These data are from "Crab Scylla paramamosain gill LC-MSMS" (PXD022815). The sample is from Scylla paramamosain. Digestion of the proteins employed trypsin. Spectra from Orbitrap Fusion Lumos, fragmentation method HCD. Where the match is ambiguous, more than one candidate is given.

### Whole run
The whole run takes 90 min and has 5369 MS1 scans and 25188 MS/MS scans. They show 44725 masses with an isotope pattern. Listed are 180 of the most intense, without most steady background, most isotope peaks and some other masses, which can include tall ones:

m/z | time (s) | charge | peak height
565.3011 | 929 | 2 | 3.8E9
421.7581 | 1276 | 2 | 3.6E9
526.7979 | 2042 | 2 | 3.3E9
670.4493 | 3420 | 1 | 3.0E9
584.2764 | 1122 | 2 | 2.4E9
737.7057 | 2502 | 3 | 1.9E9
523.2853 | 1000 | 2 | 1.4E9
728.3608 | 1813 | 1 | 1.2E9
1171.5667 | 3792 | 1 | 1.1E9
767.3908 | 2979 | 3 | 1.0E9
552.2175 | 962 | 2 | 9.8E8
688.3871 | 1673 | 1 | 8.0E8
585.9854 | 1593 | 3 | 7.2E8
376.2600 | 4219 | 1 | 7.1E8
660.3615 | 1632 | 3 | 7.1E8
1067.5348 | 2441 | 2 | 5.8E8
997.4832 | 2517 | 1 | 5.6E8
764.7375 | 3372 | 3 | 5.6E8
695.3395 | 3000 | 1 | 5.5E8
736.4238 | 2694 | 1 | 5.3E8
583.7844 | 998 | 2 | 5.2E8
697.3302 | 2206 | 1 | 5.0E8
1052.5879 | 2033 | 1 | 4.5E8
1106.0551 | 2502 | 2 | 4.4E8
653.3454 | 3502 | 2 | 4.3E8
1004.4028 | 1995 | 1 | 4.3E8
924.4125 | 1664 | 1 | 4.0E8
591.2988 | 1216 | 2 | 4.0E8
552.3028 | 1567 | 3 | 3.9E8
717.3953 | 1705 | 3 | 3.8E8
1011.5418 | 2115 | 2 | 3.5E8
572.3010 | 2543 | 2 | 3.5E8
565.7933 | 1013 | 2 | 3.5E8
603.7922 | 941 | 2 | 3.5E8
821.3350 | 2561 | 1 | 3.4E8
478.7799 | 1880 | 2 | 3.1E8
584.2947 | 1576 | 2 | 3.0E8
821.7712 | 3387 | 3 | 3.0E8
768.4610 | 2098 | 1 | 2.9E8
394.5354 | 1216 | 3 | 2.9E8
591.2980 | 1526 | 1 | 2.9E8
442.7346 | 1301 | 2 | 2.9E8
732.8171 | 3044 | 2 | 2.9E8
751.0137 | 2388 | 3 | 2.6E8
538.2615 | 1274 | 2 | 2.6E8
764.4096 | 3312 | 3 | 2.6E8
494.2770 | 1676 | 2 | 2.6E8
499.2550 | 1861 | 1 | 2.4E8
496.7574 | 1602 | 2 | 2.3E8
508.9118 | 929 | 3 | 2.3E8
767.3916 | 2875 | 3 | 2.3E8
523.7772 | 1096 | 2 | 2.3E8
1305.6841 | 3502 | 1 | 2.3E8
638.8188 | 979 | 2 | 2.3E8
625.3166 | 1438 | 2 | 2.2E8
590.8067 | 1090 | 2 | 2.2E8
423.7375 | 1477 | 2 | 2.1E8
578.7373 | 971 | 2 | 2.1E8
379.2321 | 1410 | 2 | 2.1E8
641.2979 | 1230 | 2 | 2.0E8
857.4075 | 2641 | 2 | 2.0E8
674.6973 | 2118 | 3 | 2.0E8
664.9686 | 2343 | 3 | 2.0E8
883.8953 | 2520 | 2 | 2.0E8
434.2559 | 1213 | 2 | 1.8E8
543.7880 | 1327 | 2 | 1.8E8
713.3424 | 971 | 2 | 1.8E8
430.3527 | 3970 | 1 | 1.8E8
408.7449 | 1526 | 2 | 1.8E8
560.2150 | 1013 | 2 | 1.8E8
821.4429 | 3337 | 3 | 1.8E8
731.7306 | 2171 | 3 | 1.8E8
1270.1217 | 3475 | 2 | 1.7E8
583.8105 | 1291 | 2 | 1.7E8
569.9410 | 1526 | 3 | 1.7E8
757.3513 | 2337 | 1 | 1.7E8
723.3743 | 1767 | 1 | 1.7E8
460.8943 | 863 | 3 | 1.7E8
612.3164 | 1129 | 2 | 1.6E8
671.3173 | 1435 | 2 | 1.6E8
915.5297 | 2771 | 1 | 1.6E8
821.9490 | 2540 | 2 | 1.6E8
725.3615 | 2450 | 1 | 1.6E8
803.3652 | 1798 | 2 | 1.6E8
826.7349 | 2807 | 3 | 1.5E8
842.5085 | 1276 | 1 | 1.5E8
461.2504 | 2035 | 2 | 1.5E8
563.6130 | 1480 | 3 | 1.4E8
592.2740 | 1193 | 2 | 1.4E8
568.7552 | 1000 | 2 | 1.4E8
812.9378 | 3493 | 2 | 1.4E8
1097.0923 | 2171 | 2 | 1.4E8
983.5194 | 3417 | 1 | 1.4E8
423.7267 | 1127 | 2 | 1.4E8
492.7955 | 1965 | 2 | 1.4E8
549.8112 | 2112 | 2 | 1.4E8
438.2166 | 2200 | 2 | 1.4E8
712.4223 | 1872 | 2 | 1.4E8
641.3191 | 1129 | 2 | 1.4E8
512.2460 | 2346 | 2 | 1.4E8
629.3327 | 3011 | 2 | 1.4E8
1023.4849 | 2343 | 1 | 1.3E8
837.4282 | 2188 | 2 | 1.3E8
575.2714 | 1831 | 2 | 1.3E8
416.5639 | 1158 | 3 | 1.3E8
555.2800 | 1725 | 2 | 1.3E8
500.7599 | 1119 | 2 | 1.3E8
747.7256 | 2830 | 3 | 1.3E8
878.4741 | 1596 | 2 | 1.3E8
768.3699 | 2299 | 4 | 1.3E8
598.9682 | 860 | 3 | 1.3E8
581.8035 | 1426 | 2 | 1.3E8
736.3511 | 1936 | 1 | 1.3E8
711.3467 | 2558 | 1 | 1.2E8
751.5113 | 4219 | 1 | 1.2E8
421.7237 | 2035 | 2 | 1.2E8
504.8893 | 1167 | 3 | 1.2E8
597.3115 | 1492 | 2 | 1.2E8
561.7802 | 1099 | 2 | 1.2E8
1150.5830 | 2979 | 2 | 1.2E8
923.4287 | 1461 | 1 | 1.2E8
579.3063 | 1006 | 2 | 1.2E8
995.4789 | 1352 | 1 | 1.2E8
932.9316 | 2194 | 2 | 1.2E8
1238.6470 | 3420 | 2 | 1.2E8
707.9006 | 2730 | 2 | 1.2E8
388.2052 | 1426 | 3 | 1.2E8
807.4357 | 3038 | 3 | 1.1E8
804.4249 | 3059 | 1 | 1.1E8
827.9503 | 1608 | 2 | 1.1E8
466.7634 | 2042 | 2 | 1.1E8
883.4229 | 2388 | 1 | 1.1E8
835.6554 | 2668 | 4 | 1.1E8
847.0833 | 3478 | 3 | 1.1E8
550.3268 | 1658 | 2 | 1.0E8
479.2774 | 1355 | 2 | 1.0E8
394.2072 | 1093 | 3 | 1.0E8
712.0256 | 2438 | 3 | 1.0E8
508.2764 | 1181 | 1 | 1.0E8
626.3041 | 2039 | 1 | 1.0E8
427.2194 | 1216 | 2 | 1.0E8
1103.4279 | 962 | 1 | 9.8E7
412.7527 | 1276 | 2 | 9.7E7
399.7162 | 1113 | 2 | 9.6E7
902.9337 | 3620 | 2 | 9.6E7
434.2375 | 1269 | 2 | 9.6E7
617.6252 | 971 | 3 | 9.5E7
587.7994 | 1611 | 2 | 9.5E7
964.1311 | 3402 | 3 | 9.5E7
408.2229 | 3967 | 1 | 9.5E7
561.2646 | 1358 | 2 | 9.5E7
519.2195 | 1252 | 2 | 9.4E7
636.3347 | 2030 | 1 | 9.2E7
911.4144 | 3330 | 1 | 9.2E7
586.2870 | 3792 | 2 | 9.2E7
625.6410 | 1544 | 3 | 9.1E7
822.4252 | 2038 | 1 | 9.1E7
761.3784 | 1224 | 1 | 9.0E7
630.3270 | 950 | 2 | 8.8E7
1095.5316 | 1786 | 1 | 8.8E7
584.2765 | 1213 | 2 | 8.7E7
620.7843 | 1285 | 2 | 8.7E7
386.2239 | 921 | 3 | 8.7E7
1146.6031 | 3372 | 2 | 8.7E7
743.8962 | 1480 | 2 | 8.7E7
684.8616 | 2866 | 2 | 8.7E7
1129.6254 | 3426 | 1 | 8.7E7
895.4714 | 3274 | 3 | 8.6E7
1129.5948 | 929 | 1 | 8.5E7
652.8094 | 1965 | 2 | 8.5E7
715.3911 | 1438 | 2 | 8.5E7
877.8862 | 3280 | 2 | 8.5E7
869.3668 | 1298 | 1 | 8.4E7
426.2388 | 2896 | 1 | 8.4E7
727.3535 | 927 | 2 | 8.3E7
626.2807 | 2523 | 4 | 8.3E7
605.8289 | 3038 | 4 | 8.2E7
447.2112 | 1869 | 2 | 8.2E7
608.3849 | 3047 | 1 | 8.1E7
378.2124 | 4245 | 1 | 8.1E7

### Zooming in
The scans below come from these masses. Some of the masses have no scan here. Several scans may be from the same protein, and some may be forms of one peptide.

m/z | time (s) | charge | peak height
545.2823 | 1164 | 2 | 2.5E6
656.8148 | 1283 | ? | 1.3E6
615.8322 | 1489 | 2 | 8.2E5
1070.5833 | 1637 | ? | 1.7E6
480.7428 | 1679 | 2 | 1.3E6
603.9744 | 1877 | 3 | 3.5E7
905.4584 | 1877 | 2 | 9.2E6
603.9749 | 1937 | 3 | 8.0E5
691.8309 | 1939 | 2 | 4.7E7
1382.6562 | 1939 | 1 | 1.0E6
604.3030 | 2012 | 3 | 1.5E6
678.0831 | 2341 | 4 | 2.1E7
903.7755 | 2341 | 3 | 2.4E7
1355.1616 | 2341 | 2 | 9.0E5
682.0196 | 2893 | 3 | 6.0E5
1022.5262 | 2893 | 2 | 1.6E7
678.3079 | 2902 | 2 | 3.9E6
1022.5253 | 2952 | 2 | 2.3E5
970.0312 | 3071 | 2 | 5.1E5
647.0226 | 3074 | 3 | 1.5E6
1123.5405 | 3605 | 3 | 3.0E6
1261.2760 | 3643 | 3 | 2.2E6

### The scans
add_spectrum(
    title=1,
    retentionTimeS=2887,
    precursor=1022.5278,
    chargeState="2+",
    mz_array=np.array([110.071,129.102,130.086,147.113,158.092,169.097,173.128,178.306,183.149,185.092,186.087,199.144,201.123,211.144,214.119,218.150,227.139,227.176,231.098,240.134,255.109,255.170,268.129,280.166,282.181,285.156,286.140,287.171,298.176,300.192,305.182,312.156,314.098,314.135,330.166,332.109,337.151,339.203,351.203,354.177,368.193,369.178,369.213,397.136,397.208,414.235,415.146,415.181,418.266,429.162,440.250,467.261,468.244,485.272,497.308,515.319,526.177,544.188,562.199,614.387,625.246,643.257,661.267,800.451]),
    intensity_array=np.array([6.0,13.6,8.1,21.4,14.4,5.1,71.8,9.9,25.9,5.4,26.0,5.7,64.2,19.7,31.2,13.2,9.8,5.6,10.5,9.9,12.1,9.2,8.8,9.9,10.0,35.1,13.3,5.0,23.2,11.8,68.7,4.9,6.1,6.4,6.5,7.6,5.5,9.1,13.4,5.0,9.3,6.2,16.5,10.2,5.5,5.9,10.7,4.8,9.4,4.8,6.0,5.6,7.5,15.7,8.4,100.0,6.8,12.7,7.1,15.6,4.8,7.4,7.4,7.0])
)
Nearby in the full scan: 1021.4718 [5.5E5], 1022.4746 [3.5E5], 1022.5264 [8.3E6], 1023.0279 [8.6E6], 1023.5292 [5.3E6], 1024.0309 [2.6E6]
Annotated peaks:
| m/z | ion |
|---|---|
| 129.102 | y1-H2O |
| 130.086 | y1-NH3 |
| 147.113 | y1 |
| 158.092 | int(NA-CO) |
| 173.128 | a2 |
| 183.149 | int(PI-CO) |
| 186.087 | int(NA) |
| 201.123 | b2 |
| 211.144 | int(PI) |
| 214.119 | int(VN) |
| 218.150 | y2 |
| 231.098 | int(TE) |
| 280.166 | int(PIS-H2O) |
| 282.181 | b3-H2O |
| 285.156 | int(VNA) |
| 286.140 | int(AVD) |
| 287.171 | y3-H2O |
| 298.176 | int(PIS) |
| 300.192 | b3 |
| 305.182 | y3 |
| 312.156 | int(DVP) |
| 314.098 | int(DDT-H2O) |
| 330.166 | int(TEV) |
| 332.109 | int(DDT) |
| 369.213 | int(PISA) |
| 397.208 | b4-NH3 |
| 414.235 | b4 |
| 415.181 | int(EVAD) |
| 418.266 | y4 |
| 467.261 | b5-H2O |
| 468.244 | b5-NH3 |
| 485.272 | b5 |
| 497.308 | y5-H2O |
| 515.319 | y5 |
| 614.387 | y6 |
| 800.451 | y8 |
Possible identities: {"SLVNAVDDTTEVADVPISAK": "secure"}
Protein: Hemocyanin subunit 1 (A0A0U1ZVT9)

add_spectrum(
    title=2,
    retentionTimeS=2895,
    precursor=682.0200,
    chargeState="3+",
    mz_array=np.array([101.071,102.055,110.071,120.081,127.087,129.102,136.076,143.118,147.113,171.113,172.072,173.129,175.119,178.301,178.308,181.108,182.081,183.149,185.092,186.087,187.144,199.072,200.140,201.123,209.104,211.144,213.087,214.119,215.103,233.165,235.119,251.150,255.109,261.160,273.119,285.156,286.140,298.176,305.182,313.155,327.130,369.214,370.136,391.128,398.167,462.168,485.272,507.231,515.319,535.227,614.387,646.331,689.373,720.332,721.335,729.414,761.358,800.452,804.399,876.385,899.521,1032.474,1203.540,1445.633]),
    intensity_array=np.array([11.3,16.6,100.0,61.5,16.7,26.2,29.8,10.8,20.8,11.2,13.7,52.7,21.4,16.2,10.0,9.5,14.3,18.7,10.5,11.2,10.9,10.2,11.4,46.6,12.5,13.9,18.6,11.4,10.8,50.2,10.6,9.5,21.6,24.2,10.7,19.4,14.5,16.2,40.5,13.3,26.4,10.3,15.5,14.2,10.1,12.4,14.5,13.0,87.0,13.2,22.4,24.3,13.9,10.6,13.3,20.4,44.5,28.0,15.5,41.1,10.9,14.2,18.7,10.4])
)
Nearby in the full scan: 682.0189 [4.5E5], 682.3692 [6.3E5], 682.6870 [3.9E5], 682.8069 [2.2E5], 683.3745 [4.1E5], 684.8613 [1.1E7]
The same neutral mass as scan 1, at another charge and at about the same time. Shared peaks include scan 1's b2, b5, y1, y3, y5, y6 and y8.
Annotated peaks:
| m/z | ion |
|---|---|
| 102.055 | imm. E |
| 129.102 | y1-H2O |
| 147.113 | y1 |
| 173.129 | a2 |
| 200.140 | y2-H2O |
| 201.123 | b2 |
| 285.156 | int(VNA) |
| 286.140 | int(AVD) |
| 298.176 | int(PIS) |
| 305.182 | y3 |
| 369.214 | int(PISA) |
| 485.272 | b5 |
| 515.319 | y5 |
| 614.387 | y6 |
| 729.414 | y7 |
| 800.452 | y8 |
| 899.521 | y9 |
Possible identities: {"SLVNAVDDTTEVADVPISAK": "probable"}
Protein: Hemocyanin subunit 1 (A0A0U1ZVT9)

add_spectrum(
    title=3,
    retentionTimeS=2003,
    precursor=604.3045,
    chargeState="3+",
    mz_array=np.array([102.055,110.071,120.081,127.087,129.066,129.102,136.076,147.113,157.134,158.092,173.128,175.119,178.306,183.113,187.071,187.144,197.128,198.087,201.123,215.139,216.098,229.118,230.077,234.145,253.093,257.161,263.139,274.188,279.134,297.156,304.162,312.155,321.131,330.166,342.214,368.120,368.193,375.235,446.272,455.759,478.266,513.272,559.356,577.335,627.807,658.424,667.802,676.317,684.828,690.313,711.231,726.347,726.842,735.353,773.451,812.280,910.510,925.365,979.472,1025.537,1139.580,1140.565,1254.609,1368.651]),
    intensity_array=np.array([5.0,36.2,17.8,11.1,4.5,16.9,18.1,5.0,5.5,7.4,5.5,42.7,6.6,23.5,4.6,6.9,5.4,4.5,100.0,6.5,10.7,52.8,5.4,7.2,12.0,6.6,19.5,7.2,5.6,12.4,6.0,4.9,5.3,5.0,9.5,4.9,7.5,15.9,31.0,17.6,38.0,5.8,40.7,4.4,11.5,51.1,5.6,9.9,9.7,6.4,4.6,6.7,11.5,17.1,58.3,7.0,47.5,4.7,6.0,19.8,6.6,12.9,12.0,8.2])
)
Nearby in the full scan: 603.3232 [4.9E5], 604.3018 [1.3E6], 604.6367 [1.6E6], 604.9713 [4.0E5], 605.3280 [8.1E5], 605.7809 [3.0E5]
Annotated peaks:
| m/z | ion |
|---|---|
| 110.071 | imm. H |
| 158.092 | y1-NH3 |
| 175.119 | y1 |
| 187.144 | int(IT-CO) |
| 197.128 | int(IT-H2O) |
| 198.087 | int(TN-H2O) |
| 201.123 | a2 |
| 215.139 | int(IT) |
| 216.098 | int(TN) |
| 229.118 | b2 |
| 230.077 | int(NN(deam)) |
| 253.093 | int(DH) |
| 257.161 | y2-NH3 |
| 274.188 | y2 |
| 312.155 | int(DIT-H2O) |
| 330.166 | int(DIT) |
| 368.120 | int(N(deam)DH) |
| 375.235 | y3 |
| 446.272 | y4 |
| 455.759 | y8 2+ |
| 513.272 | y9 2+ |
| 559.356 | y5 |
| 627.807 | y11 2+ |
| 658.424 | y6 |
| 676.317 | y12-NH3 2+ |
| 684.828 | y12 2+ |
| 726.347 | y13-H2O 2+ |
| 726.842 | y13-NH3 2+ |
| 735.353 | y13 2+ |
| 773.451 | y7 |
| 910.510 | y8 |
| 1025.537 | y9 |
| 1140.565 | y10 |
| 1254.609 | y11 |
| 1368.651 | y12 |
Possible identities: {"IDITNNN(deam)DHDVLATVR": "favoured", "IDITNN(deam)NDHDVLATVR": "outside chance"}
Too few site-determining ions to place the modification firmly.
Protein: Hemocyanin subunit 1 (A0A0U1ZVT9)

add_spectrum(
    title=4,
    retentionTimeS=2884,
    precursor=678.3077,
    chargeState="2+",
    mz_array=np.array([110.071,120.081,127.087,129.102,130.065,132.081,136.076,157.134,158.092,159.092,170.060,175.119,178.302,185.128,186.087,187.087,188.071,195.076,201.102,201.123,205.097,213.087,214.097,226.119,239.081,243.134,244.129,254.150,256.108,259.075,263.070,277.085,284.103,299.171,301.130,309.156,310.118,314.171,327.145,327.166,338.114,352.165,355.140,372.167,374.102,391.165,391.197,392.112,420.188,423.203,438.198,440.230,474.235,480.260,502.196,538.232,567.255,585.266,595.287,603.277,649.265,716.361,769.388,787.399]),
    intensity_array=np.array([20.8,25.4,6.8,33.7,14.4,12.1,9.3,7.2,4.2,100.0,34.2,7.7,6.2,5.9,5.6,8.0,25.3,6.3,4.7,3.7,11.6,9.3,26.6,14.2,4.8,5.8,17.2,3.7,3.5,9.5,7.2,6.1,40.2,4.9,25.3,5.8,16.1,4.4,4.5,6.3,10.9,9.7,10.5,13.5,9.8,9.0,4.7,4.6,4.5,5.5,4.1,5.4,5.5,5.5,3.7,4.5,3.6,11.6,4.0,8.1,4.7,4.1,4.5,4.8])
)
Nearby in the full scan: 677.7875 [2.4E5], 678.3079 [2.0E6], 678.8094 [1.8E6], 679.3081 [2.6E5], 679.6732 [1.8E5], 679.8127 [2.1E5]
Annotated peaks:
| m/z | ion |
|---|---|
| 120.081 | imm. F |
| 159.092 | imm. W |
| 187.087 | y1-H2O |
| 205.097 | y1 |
| 284.103 | b2-NH3 |
| 299.171 | int(NAI) |
| 301.130 | b2 |
| 314.171 | int(AIE) |
| 352.165 | y2 |
| 355.140 | b3-NH3 |
| 372.167 | b3 |
| 374.102 | int(EM(ox)D-H2O) |
| 391.165 | int(M(ox)DK) |
| 391.197 | int(DKF) |
| 392.112 | int(EM(ox)D) |
| 480.260 | y3 |
| 538.232 | int(M(ox)DKF) |
| 567.255 | b9-H2O 2+ |
| 585.266 | y9 2+ |
| 595.287 | y4 |
Possible identities: {"WNAIEM(ox)DKFW": "secure"}
Protein: Hemocyanin subunit 1 (A0A0U1ZVT9)

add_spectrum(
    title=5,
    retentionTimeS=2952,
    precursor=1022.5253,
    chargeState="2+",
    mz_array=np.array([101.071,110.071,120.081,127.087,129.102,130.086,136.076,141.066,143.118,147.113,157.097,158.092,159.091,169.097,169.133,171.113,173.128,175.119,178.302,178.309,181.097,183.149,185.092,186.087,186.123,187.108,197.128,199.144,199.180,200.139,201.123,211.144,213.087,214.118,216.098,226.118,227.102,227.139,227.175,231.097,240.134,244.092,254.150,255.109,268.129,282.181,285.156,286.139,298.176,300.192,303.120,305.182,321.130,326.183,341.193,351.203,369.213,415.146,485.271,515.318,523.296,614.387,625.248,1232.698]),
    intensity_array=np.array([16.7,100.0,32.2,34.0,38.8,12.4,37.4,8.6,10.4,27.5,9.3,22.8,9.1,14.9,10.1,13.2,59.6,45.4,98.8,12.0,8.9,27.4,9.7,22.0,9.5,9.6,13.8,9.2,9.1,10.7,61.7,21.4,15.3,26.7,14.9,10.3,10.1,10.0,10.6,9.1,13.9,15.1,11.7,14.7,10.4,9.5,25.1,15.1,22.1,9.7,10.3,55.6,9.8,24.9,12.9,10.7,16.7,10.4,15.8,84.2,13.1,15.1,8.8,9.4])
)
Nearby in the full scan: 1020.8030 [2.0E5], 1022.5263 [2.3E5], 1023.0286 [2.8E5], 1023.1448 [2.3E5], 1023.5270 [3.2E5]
Same neutral mass as scan 2, at another charge. The peaks in common include that scan's b2, b5, y1, y3, y5 and y6.
Annotated peaks:
| m/z | ion |
|---|---|
| 129.102 | y1-H2O |
| 130.086 | y1-NH3 |
| 147.113 | y1 |
| 173.128 | a2 |
| 200.139 | y2-H2O |
| 201.123 | b2 |
| 282.181 | b3-H2O |
| 285.156 | int(VNA) |
| 286.139 | int(AVD) |
| 298.176 | int(PIS) |
| 300.192 | b3 |
| 305.182 | y3 |
| 369.213 | int(PISA) |
| 485.271 | b5 |
| 515.318 | y5 |
| 614.387 | y6 |
Possible identities: {"SLVNAVDDTTEVADVPISAK": "probable"}
Protein: Hemocyanin subunit 1 (A0A0U1ZVT9)

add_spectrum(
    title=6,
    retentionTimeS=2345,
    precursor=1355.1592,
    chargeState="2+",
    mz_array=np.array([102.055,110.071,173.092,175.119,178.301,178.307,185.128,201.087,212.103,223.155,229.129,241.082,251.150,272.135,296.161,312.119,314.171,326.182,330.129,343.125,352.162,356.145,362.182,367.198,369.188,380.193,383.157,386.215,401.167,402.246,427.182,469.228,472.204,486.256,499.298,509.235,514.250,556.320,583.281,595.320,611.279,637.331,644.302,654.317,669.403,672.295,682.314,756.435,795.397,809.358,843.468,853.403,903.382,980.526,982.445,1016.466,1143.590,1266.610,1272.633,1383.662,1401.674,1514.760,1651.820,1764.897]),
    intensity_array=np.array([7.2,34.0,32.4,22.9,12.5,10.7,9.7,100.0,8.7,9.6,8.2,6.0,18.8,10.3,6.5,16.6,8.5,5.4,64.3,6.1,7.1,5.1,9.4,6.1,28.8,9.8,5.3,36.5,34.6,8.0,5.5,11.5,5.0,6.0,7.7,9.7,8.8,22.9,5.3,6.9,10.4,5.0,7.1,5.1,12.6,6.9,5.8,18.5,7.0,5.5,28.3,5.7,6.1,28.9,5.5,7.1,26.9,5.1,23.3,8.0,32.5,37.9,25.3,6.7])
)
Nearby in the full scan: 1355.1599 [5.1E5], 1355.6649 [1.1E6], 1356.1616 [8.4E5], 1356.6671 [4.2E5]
Annotated peaks:
| m/z | ion |
|---|---|
| 102.055 | imm. E |
| 110.071 | imm. H |
| 173.092 | a2 |
| 175.119 | y1 |
| 185.128 | int(AL) |
| 201.087 | b2 |
| 212.103 | int(PN) |
| 223.155 | int(LH-CO) |
| 251.150 | int(LH) |
| 272.135 | y2-NH3 |
| 296.161 | int(EAL-H2O) |
| 312.119 | b3-H2O |
| 314.171 | int(EAL) |
| 330.129 | b3 |
| 362.182 | int(ELH-H2O) |
| 369.188 | y3-NH3 |
| 380.193 | int(ELH) |
| 383.157 | b4-H2O |
| 386.215 | y3 |
| 401.167 | b4 |
| 486.256 | a5 |
| 499.298 | y4 |
| 509.235 | int(HLEE) |
| 514.250 | b5 |
| 556.320 | y5 |
| 669.403 | y6 |
| 756.435 | y7 |
| 843.468 | y8 |
| 980.526 | y9 |
| 1143.590 | y10 |
| 1272.633 | y11 |
| 1383.662 | y12-H2O |
| 1401.674 | y12 |
| 1514.760 | y13 |
| 1651.820 | y14 |
| 1764.897 | y15 |
Possible identities: {"AEEALASGSELHLEEYHSSLGLPNR": "secure"}
Protein: Hemocyanin subunit 1 (A0A0U1ZVT9)

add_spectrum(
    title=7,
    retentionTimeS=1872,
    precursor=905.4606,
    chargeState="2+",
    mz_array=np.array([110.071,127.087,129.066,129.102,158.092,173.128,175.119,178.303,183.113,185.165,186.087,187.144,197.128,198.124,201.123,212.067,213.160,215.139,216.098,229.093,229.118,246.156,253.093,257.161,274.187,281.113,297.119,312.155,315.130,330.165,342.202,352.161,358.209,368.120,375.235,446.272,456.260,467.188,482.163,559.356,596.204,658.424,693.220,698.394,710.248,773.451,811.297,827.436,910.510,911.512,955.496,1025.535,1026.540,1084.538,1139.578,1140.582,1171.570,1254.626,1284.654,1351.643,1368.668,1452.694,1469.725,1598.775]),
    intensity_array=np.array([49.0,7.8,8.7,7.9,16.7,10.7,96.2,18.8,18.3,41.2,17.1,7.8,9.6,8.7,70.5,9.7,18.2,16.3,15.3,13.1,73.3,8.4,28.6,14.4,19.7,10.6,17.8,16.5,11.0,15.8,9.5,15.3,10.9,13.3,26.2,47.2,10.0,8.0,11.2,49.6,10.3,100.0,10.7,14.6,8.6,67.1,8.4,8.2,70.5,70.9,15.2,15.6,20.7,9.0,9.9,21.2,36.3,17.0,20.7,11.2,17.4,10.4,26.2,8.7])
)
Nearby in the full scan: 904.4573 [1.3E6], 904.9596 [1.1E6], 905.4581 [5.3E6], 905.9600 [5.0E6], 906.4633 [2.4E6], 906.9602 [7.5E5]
Annotated peaks:
| m/z | ion |
|---|---|
| 110.071 | imm. H |
| 158.092 | y1-NH3 |
| 175.119 | y1 |
| 185.165 | int(VL-CO) |
| 187.144 | int(IT-CO) |
| 197.128 | int(IT-H2O) |
| 201.123 | a2 |
| 213.160 | int(VL) |
| 215.139 | int(IT) |
| 216.098 | int(TN) |
| 229.093 | int(NN) |
| 229.118 | b2 |
| 253.093 | int(DH) |
| 257.161 | y2-NH3 |
| 274.187 | y2 |
| 312.155 | int(DIT-H2O) |
| 330.165 | int(DIT) |
| 342.202 | b3 |
| 352.161 | int(HDV) |
| 358.209 | y3-NH3 |
| 368.120 | int(DHD) |
| 375.235 | y3 |
| 446.272 | y4 |
| 467.188 | int(DHDV) |
| 482.163 | int(NDHD) |
| 559.356 | y5 |
| 658.424 | y6 |
| 773.451 | y7 |
| 910.510 | y8 |
| 911.512 | y8 M+1 |
| 1025.535 | y9 |
| 1139.578 | y10 |
Possible identities: {"IDITNNNDHDVLATVR": "secure"}
Protein: Hemocyanin subunit 1 (A0A0U1ZVT9)

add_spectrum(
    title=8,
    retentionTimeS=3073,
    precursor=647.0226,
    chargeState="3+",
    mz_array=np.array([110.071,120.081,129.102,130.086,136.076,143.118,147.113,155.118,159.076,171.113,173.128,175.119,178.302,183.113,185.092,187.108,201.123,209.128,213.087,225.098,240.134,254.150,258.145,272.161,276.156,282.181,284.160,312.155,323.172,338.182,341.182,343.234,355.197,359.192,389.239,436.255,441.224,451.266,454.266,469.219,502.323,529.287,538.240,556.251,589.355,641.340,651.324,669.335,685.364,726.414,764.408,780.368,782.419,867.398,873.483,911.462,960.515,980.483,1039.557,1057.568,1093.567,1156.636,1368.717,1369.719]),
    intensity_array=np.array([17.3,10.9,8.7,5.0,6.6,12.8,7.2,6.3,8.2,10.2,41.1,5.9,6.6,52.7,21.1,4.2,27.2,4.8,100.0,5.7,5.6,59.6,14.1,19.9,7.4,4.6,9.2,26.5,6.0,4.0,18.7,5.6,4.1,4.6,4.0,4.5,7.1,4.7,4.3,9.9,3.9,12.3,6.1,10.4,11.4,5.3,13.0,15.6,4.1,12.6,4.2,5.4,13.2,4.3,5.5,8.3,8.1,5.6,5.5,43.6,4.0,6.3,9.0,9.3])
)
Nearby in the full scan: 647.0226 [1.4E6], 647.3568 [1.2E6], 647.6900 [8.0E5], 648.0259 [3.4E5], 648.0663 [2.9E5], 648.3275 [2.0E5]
Annotated peaks:
| m/z | ion |
|---|---|
| 110.071 | imm. H |
| 120.081 | imm. F |
| 129.102 | y1-H2O |
| 130.086 | y1-NH3 |
| 143.118 | int(AV-CO) |
| 147.113 | y1 |
| 159.076 | int(SA) |
| 171.113 | int(AV) |
| 173.128 | a2 |
| 183.113 | b2-H2O |
| 185.092 | int(PS) |
| 201.123 | b2 |
| 213.087 | int(PD) |
| 225.098 | int(HS) |
| 254.150 | b3-H2O |
| 258.145 | y2-H2O |
| 272.161 | b3 |
| 276.156 | y2 |
| 284.160 | int(VPS) |
| 312.155 | int(VPD) |
| 338.182 | int(HSL) |
| 355.197 | y6-NH3 2+ |
| 359.192 | int(SAVT) |
| 389.239 | y3 |
| 451.266 | int(HSLI) |
| 454.266 | b5-H2O |
| 469.219 | int(PSFH) |
| 502.323 | y4 |
| 529.287 | y9 2+ |
| 556.251 | int(PSFHS) |
| 589.355 | y5 |
| 669.335 | int(PSFHSL) |
| 726.414 | y6 |
| 873.483 | y7 |
| 960.515 | y8 |
| 1039.557 | y9-H2O |
| 1057.568 | y9 |
| 1156.636 | y10 |
| 1368.717 | y12 |
| 1369.719 | y12 M+1 |
Possible identities: {"LSAVTVPDVPSFHSLIEK": "secure"}
Protein: Hemocyanin subunit 1 (A0A0U1ZVT9)

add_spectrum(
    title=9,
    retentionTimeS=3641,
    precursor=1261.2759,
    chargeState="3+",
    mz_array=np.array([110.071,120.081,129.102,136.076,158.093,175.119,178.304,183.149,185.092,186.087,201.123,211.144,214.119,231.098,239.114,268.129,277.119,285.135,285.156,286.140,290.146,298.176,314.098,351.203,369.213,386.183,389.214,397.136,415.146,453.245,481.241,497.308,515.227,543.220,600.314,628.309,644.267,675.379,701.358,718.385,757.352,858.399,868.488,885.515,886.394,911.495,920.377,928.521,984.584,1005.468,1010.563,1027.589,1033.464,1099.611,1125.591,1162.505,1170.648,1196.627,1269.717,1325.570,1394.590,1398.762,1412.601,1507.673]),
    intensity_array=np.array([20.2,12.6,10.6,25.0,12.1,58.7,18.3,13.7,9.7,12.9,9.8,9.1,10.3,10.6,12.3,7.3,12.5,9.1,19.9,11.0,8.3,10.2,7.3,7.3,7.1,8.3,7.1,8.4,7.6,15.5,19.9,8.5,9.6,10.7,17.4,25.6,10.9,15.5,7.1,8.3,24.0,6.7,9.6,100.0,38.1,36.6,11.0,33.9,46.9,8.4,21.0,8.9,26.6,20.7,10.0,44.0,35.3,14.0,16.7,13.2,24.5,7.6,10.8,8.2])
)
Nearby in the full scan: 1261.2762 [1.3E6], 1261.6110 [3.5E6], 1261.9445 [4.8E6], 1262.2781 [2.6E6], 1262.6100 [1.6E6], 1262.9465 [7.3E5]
Annotated peaks: no assignments
Possible identities: none found

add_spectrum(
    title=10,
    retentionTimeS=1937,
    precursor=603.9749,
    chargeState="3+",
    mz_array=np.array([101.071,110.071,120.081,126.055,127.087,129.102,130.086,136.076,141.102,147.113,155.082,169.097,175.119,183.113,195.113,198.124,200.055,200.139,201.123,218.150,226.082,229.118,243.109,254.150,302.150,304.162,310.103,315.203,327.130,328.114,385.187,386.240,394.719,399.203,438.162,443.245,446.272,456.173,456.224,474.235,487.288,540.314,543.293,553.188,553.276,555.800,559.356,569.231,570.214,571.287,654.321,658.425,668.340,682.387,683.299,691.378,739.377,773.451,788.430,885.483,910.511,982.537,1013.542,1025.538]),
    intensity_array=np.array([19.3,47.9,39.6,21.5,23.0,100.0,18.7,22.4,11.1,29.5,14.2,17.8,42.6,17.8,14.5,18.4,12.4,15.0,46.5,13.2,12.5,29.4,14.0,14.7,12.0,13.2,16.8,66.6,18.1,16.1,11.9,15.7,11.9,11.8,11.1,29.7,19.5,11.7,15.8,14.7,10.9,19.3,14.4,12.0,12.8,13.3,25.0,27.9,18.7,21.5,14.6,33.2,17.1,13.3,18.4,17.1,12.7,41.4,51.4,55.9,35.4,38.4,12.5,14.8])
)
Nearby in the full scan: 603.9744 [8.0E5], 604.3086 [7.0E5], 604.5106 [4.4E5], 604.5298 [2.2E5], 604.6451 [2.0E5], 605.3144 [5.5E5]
The same neutral mass as scan 7, in a different charge state. Shared peaks include that scan's b2, y1, y4, y5, y6, y7, y8 and y9.
Annotated peaks:
| m/z | ion |
|---|---|
| 110.071 | imm. H |
| 175.119 | y1 |
| 201.123 | a2 |
| 229.118 | b2 |
| 446.272 | y4 |
| 559.356 | y5 |
| 658.425 | y6 |
| 773.451 | y7 |
| 910.511 | y8 |
| 1025.538 | y9 |
Possible identities: {"IDITNNNDHDVLATVR": "secure"}
Protein: Hemocyanin subunit 1 (A0A0U1ZVT9)

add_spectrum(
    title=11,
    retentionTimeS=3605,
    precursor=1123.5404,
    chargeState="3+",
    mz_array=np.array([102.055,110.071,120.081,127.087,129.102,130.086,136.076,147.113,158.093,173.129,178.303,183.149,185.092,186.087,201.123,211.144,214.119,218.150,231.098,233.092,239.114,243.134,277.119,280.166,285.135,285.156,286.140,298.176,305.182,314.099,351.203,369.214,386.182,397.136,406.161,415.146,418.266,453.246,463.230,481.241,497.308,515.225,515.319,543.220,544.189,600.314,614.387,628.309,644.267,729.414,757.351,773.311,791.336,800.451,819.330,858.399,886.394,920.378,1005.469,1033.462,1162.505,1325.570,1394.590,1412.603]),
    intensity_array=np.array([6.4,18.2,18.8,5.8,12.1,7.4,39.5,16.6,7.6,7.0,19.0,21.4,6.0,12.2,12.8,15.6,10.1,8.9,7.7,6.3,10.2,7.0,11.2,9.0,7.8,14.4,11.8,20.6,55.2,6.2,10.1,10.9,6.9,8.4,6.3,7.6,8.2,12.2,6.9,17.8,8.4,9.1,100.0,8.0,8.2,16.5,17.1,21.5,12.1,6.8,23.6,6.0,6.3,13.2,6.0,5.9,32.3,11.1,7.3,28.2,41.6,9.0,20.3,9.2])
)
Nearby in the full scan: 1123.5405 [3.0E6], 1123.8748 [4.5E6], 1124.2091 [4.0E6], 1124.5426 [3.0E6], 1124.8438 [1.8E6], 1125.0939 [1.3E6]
Against scan 1, the neutral mass is about 1324.56 Da heavier. Shared peaks include scan 1's y1, y2, y3, y4, y5, y6 and y8.
Annotated peaks:
| m/z | ion |
|---|---|
| 102.055 | imm. E |
| 110.071 | imm. H |
| 120.081 | imm. F |
| 129.102 | y1-H2O |
| 130.086 | y1-NH3 |
| 136.076 | imm. Y |
| 147.113 | y1 |
| 158.093 | int(NA-CO) |
| 183.149 | int(PI-CO) |
| 186.087 | int(NA) |
| 201.123 | y2-NH3 |
| 211.144 | int(PI) |
| 214.119 | int(VN) |
| 218.150 | y2 |
| 231.098 | int(ET) |
| 239.114 | int(TH) |
| 243.134 | b2 |
| 277.119 | int(FE) |
| 280.166 | int(PIS-H2O) |
| 285.135 | int(HF) |
| 285.156 | int(VNA) |
| 286.140 | int(AVD) |
| 298.176 | int(PIS) |
| 305.182 | y3 |
| 369.214 | int(PISA) |
| 386.182 | int(THF) |
| 406.161 | int(FEE) |
| 418.266 | y4 |
| 453.246 | a4 |
| 463.230 | b4-H2O |
| 481.241 | b4 |
| 497.308 | y5-H2O |
| 515.225 | int(ETHF) |
| 515.319 | y5 |
| 543.220 | int(HFEE) |
| 600.314 | a5 |
| 614.387 | y6 |
| 628.309 | b5 |
| 729.414 | y7 |
| 757.351 | b6 |
| 800.451 | y8 |
| 858.399 | a7 |
| 886.394 | b7 |
| 1005.469 | a8 |
| 1033.462 | b8 |
| 1162.505 | b9 |
| 1325.570 | b10 |
| 1394.590 | b11-H2O |
| 1412.603 | b11 |
Possible identities: {"LETHFEEFEYSLVNAVDDTTEVADVPISAK": "secure"}
Protein: Hemocyanin subunit 1 (A0A0U1ZVT9)

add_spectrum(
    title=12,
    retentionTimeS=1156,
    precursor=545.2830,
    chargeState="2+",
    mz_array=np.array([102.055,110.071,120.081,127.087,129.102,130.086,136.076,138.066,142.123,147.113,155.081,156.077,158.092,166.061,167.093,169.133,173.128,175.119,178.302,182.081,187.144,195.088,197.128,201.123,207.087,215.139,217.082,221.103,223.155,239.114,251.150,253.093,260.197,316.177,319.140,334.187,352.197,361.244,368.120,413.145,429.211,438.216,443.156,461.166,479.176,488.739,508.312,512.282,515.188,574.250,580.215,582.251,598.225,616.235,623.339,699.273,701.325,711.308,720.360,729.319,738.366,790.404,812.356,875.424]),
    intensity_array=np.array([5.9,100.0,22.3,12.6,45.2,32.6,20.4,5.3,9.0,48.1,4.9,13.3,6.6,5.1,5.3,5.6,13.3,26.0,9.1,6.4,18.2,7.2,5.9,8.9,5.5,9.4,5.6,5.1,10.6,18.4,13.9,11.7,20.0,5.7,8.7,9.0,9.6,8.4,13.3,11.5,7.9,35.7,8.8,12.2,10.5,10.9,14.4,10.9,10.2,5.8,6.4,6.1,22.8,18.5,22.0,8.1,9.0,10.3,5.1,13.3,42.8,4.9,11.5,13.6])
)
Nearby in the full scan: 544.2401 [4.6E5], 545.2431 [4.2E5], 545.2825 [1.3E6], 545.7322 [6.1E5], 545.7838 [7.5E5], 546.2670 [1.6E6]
Annotated peaks:
| m/z | ion |
|---|---|
| 110.071 | imm. H |
| 120.081 | imm. F |
| 129.102 | y1-H2O |
| 130.086 | y1-NH3 |
| 147.113 | y1 |
| 187.144 | a2 |
| 197.128 | b2-H2O |
| 215.139 | b2 |
| 221.103 | int(TH-H2O) |
| 239.114 | int(TH) |
| 253.093 | int(HN(deam)) |
| 260.197 | y2 |
| 334.187 | b3-H2O |
| 352.197 | b3 |
| 361.244 | y3 |
| 368.120 | int(HN(deam)D) |
| 429.211 | y7-H2O 2+ |
| 438.216 | y7 2+ |
| 479.176 | int(N(deam)DFT) |
| 488.739 | y8 2+ |
| 508.312 | y4 |
| 515.188 | int(HN(deam)DF) |
| 582.251 | b5 |
| 623.339 | y5 |
| 701.325 | a6 |
| 711.308 | b6-H2O |
| 720.360 | y6-H2O |
| 729.319 | b6 |
| 738.366 | y6 |
| 812.356 | b7-H2O |
| 875.424 | y7 |
Possible identities: {"LTHN(deam)DFTLK": "secure"}
Protein: Hemocyanin subunit 1 (A0A0U1ZVT9)

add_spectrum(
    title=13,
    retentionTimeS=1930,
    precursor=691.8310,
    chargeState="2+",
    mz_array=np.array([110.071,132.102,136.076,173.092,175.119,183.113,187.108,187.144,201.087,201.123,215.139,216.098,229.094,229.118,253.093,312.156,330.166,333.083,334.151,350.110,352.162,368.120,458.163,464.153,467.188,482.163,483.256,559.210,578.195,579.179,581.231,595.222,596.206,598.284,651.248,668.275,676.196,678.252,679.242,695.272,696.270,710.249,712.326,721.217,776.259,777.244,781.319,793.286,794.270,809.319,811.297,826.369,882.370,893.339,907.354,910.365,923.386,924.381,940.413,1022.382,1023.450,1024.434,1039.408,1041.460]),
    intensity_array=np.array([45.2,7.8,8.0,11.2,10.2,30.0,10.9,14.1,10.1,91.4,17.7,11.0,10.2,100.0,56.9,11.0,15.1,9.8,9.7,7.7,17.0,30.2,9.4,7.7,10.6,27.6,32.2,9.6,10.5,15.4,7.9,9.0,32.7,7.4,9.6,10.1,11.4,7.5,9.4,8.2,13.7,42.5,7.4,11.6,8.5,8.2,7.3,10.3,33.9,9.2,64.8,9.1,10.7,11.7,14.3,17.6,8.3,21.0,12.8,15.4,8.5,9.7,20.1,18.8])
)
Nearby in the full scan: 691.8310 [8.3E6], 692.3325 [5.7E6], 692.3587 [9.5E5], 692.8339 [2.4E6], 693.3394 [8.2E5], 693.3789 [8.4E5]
Relative to scan 10, the neutral mass is about 427.26 Da lighter. Recurring here: that scan's b2. Moved by the same mass: that scan's y5 to 132.102 (y1 here), y8 to 483.256 (y4 here), y9 to 598.284 (y5 here).
Annotated peaks:
| m/z | ion |
|---|---|
| 110.071 | imm. H |
| 132.102 | y1 |
| 201.123 | a2 |
| 229.118 | b2 |
| 312.156 | int(DIT-H2O) |
| 330.166 | int(DIT) |
| 352.162 | int(HDV) |
| 368.120 | int(DHD) |
| 458.163 | int(NNND) |
| 467.188 | int(DHDV) |
| 482.163 | int(NDHD) |
| 483.256 | y4 |
| 598.284 | y5 |
| 712.326 | y6 |
| 826.369 | y7 |
| 923.386 | y8-NH3 |
| 940.413 | y8 |
| 1023.450 | y9-H2O |
| 1024.434 | y9-NH3 |
| 1041.460 | y9 |
Possible identities: {"IDITNNNDHDVL": "secure"}
Protein: Hemocyanin subunit 1 (A0A0U1ZVT9)

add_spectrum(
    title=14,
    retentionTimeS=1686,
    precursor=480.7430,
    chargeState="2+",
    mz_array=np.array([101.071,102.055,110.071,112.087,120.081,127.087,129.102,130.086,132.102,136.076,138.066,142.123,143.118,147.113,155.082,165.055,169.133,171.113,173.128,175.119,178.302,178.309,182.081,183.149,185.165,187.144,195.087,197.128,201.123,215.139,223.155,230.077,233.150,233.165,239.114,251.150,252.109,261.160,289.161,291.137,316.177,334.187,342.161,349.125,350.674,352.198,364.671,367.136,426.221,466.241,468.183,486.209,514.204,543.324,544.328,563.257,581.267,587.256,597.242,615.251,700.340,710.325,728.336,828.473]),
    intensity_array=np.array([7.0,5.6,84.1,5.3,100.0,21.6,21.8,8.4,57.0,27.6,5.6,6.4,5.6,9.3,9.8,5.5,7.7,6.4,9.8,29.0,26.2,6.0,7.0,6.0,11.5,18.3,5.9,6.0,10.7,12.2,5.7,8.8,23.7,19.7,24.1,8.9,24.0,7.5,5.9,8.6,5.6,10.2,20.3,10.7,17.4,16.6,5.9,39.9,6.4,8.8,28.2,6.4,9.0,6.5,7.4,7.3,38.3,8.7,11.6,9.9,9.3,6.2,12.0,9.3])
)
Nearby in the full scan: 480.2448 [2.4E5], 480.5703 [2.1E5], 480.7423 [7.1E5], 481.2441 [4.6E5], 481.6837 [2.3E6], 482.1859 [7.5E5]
Annotated peaks:
| m/z | ion |
|---|---|
| 110.071 | imm. H |
| 120.081 | imm. F |
| 132.102 | y1 |
| 187.144 | a2 |
| 197.128 | b2-H2O |
| 215.139 | b2 |
| 230.077 | int(ND) |
| 233.150 | y2 |
| 239.114 | int(TH) |
| 252.109 | int(HN) |
| 291.137 | b5 2+ |
| 334.187 | b3-H2O |
| 352.198 | b3 |
| 364.671 | b6 2+ |
| 367.136 | int(HND) |
| 466.241 | b4 |
| 468.183 | int(THND) |
| 514.204 | int(HNDF) |
| 563.257 | b5-H2O |
| 581.267 | b5 |
| 700.340 | a6 |
| 710.325 | b6-H2O |
| 728.336 | b6 |
Possible identities: {"LTHNDFTL": "secure"}
Protein: Hemocyanin subunit 1 (A0A0U1ZVT9)

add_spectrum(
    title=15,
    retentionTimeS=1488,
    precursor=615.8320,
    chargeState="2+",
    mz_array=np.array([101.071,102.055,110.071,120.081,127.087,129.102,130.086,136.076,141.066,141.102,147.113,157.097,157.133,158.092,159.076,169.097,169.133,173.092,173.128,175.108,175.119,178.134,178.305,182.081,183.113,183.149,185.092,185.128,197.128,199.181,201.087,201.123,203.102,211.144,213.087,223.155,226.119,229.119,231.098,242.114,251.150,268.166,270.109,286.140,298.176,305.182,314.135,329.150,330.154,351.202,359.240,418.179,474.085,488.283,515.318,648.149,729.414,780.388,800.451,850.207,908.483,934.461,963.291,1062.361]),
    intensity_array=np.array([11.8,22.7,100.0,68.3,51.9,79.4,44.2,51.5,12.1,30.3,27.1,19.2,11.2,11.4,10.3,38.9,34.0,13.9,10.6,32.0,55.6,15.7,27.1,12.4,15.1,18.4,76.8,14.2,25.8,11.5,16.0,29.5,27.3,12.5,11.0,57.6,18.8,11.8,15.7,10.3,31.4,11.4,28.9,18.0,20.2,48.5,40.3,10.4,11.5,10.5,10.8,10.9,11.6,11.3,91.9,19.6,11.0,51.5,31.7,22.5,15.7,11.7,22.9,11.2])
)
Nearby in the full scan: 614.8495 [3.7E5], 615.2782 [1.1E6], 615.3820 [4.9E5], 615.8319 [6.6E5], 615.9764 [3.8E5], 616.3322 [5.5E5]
Relative to scan 5, the neutral mass is about 813.39 Da lighter. The peaks in common include scan 5's y1, y3 and y5.
Annotated peaks:
| m/z | ion |
|---|---|
| 102.055 | imm. E |
| 129.102 | y1-H2O |
| 130.086 | y1-NH3 |
| 147.113 | y1 |
| 175.108 | a2 |
| 185.092 | b2-H2O |
| 201.123 | y2-NH3 |
| 203.102 | b2 |
| 286.140 | int(VAD) |
| 298.176 | int(PIS) |
| 305.182 | y3 |
| 314.135 | b3-H2O |
| 515.318 | y5 |
| 729.414 | y7 |
| 800.451 | y8 |
Possible identities: {"TTEVADVPISAK": "secure"}
Protein: Hemocyanin subunit 1 (A0A0U1ZVT9)

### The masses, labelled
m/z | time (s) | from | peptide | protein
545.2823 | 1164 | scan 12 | LTHN(deam)DFTLK | Hemocyanin subunit 1 (A0A0U1ZVT9)
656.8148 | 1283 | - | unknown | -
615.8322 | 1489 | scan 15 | TTEVADVPISAK | Hemocyanin subunit 1 (A0A0U1ZVT9)
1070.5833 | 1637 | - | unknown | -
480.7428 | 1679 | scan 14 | LTHNDFTL | Hemocyanin subunit 1 (A0A0U1ZVT9)
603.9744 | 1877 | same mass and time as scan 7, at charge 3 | IDITNNNDHDVLATVR | Hemocyanin subunit 1 (A0A0U1ZVT9)
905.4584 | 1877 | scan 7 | IDITNNNDHDVLATVR | Hemocyanin subunit 1 (A0A0U1ZVT9)
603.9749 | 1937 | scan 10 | IDITNNNDHDVLATVR | Hemocyanin subunit 1 (A0A0U1ZVT9)
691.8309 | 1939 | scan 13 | IDITNNNDHDVL | Hemocyanin subunit 1 (A0A0U1ZVT9)
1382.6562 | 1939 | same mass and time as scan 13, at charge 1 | IDITNNNDHDVL | Hemocyanin subunit 1 (A0A0U1ZVT9)
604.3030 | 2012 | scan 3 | IDITNNN(deam)DHDVLATVR (site uncertain) | Hemocyanin subunit 1 (A0A0U1ZVT9)
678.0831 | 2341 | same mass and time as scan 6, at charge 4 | AEEALASGSELHLEEYHSSLGLPNR | Hemocyanin subunit 1 (A0A0U1ZVT9)
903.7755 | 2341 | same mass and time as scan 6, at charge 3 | AEEALASGSELHLEEYHSSLGLPNR | Hemocyanin subunit 1 (A0A0U1ZVT9)
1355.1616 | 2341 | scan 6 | AEEALASGSELHLEEYHSSLGLPNR | Hemocyanin subunit 1 (A0A0U1ZVT9)
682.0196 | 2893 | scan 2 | SLVNAVDDTTEVADVPISAK | Hemocyanin subunit 1 (A0A0U1ZVT9)
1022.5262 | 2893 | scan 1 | SLVNAVDDTTEVADVPISAK | Hemocyanin subunit 1 (A0A0U1ZVT9)
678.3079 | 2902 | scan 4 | WNAIEM(ox)DKFW | Hemocyanin subunit 1 (A0A0U1ZVT9)
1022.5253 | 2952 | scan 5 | SLVNAVDDTTEVADVPISAK | Hemocyanin subunit 1 (A0A0U1ZVT9)
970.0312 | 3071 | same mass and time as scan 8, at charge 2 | LSAVTVPDVPSFHSLIEK | Hemocyanin subunit 1 (A0A0U1ZVT9)
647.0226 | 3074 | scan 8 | LSAVTVPDVPSFHSLIEK | Hemocyanin subunit 1 (A0A0U1ZVT9)
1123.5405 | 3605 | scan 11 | LETHFEEFEYSLVNAVDDTTEVADVPISAK | Hemocyanin subunit 1 (A0A0U1ZVT9)
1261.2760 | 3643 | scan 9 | unknown | -

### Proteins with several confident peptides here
- Scans 1, 2, 3, 4, 5, 6, 7, 8, 10, 11, 12, 13, 14 and 15: 10 peptides of Hemocyanin subunit 1 (A0A0U1ZVT9). These scans cover residues 445-474, 478-502, 523-532 and 548-590 of its 676 residues.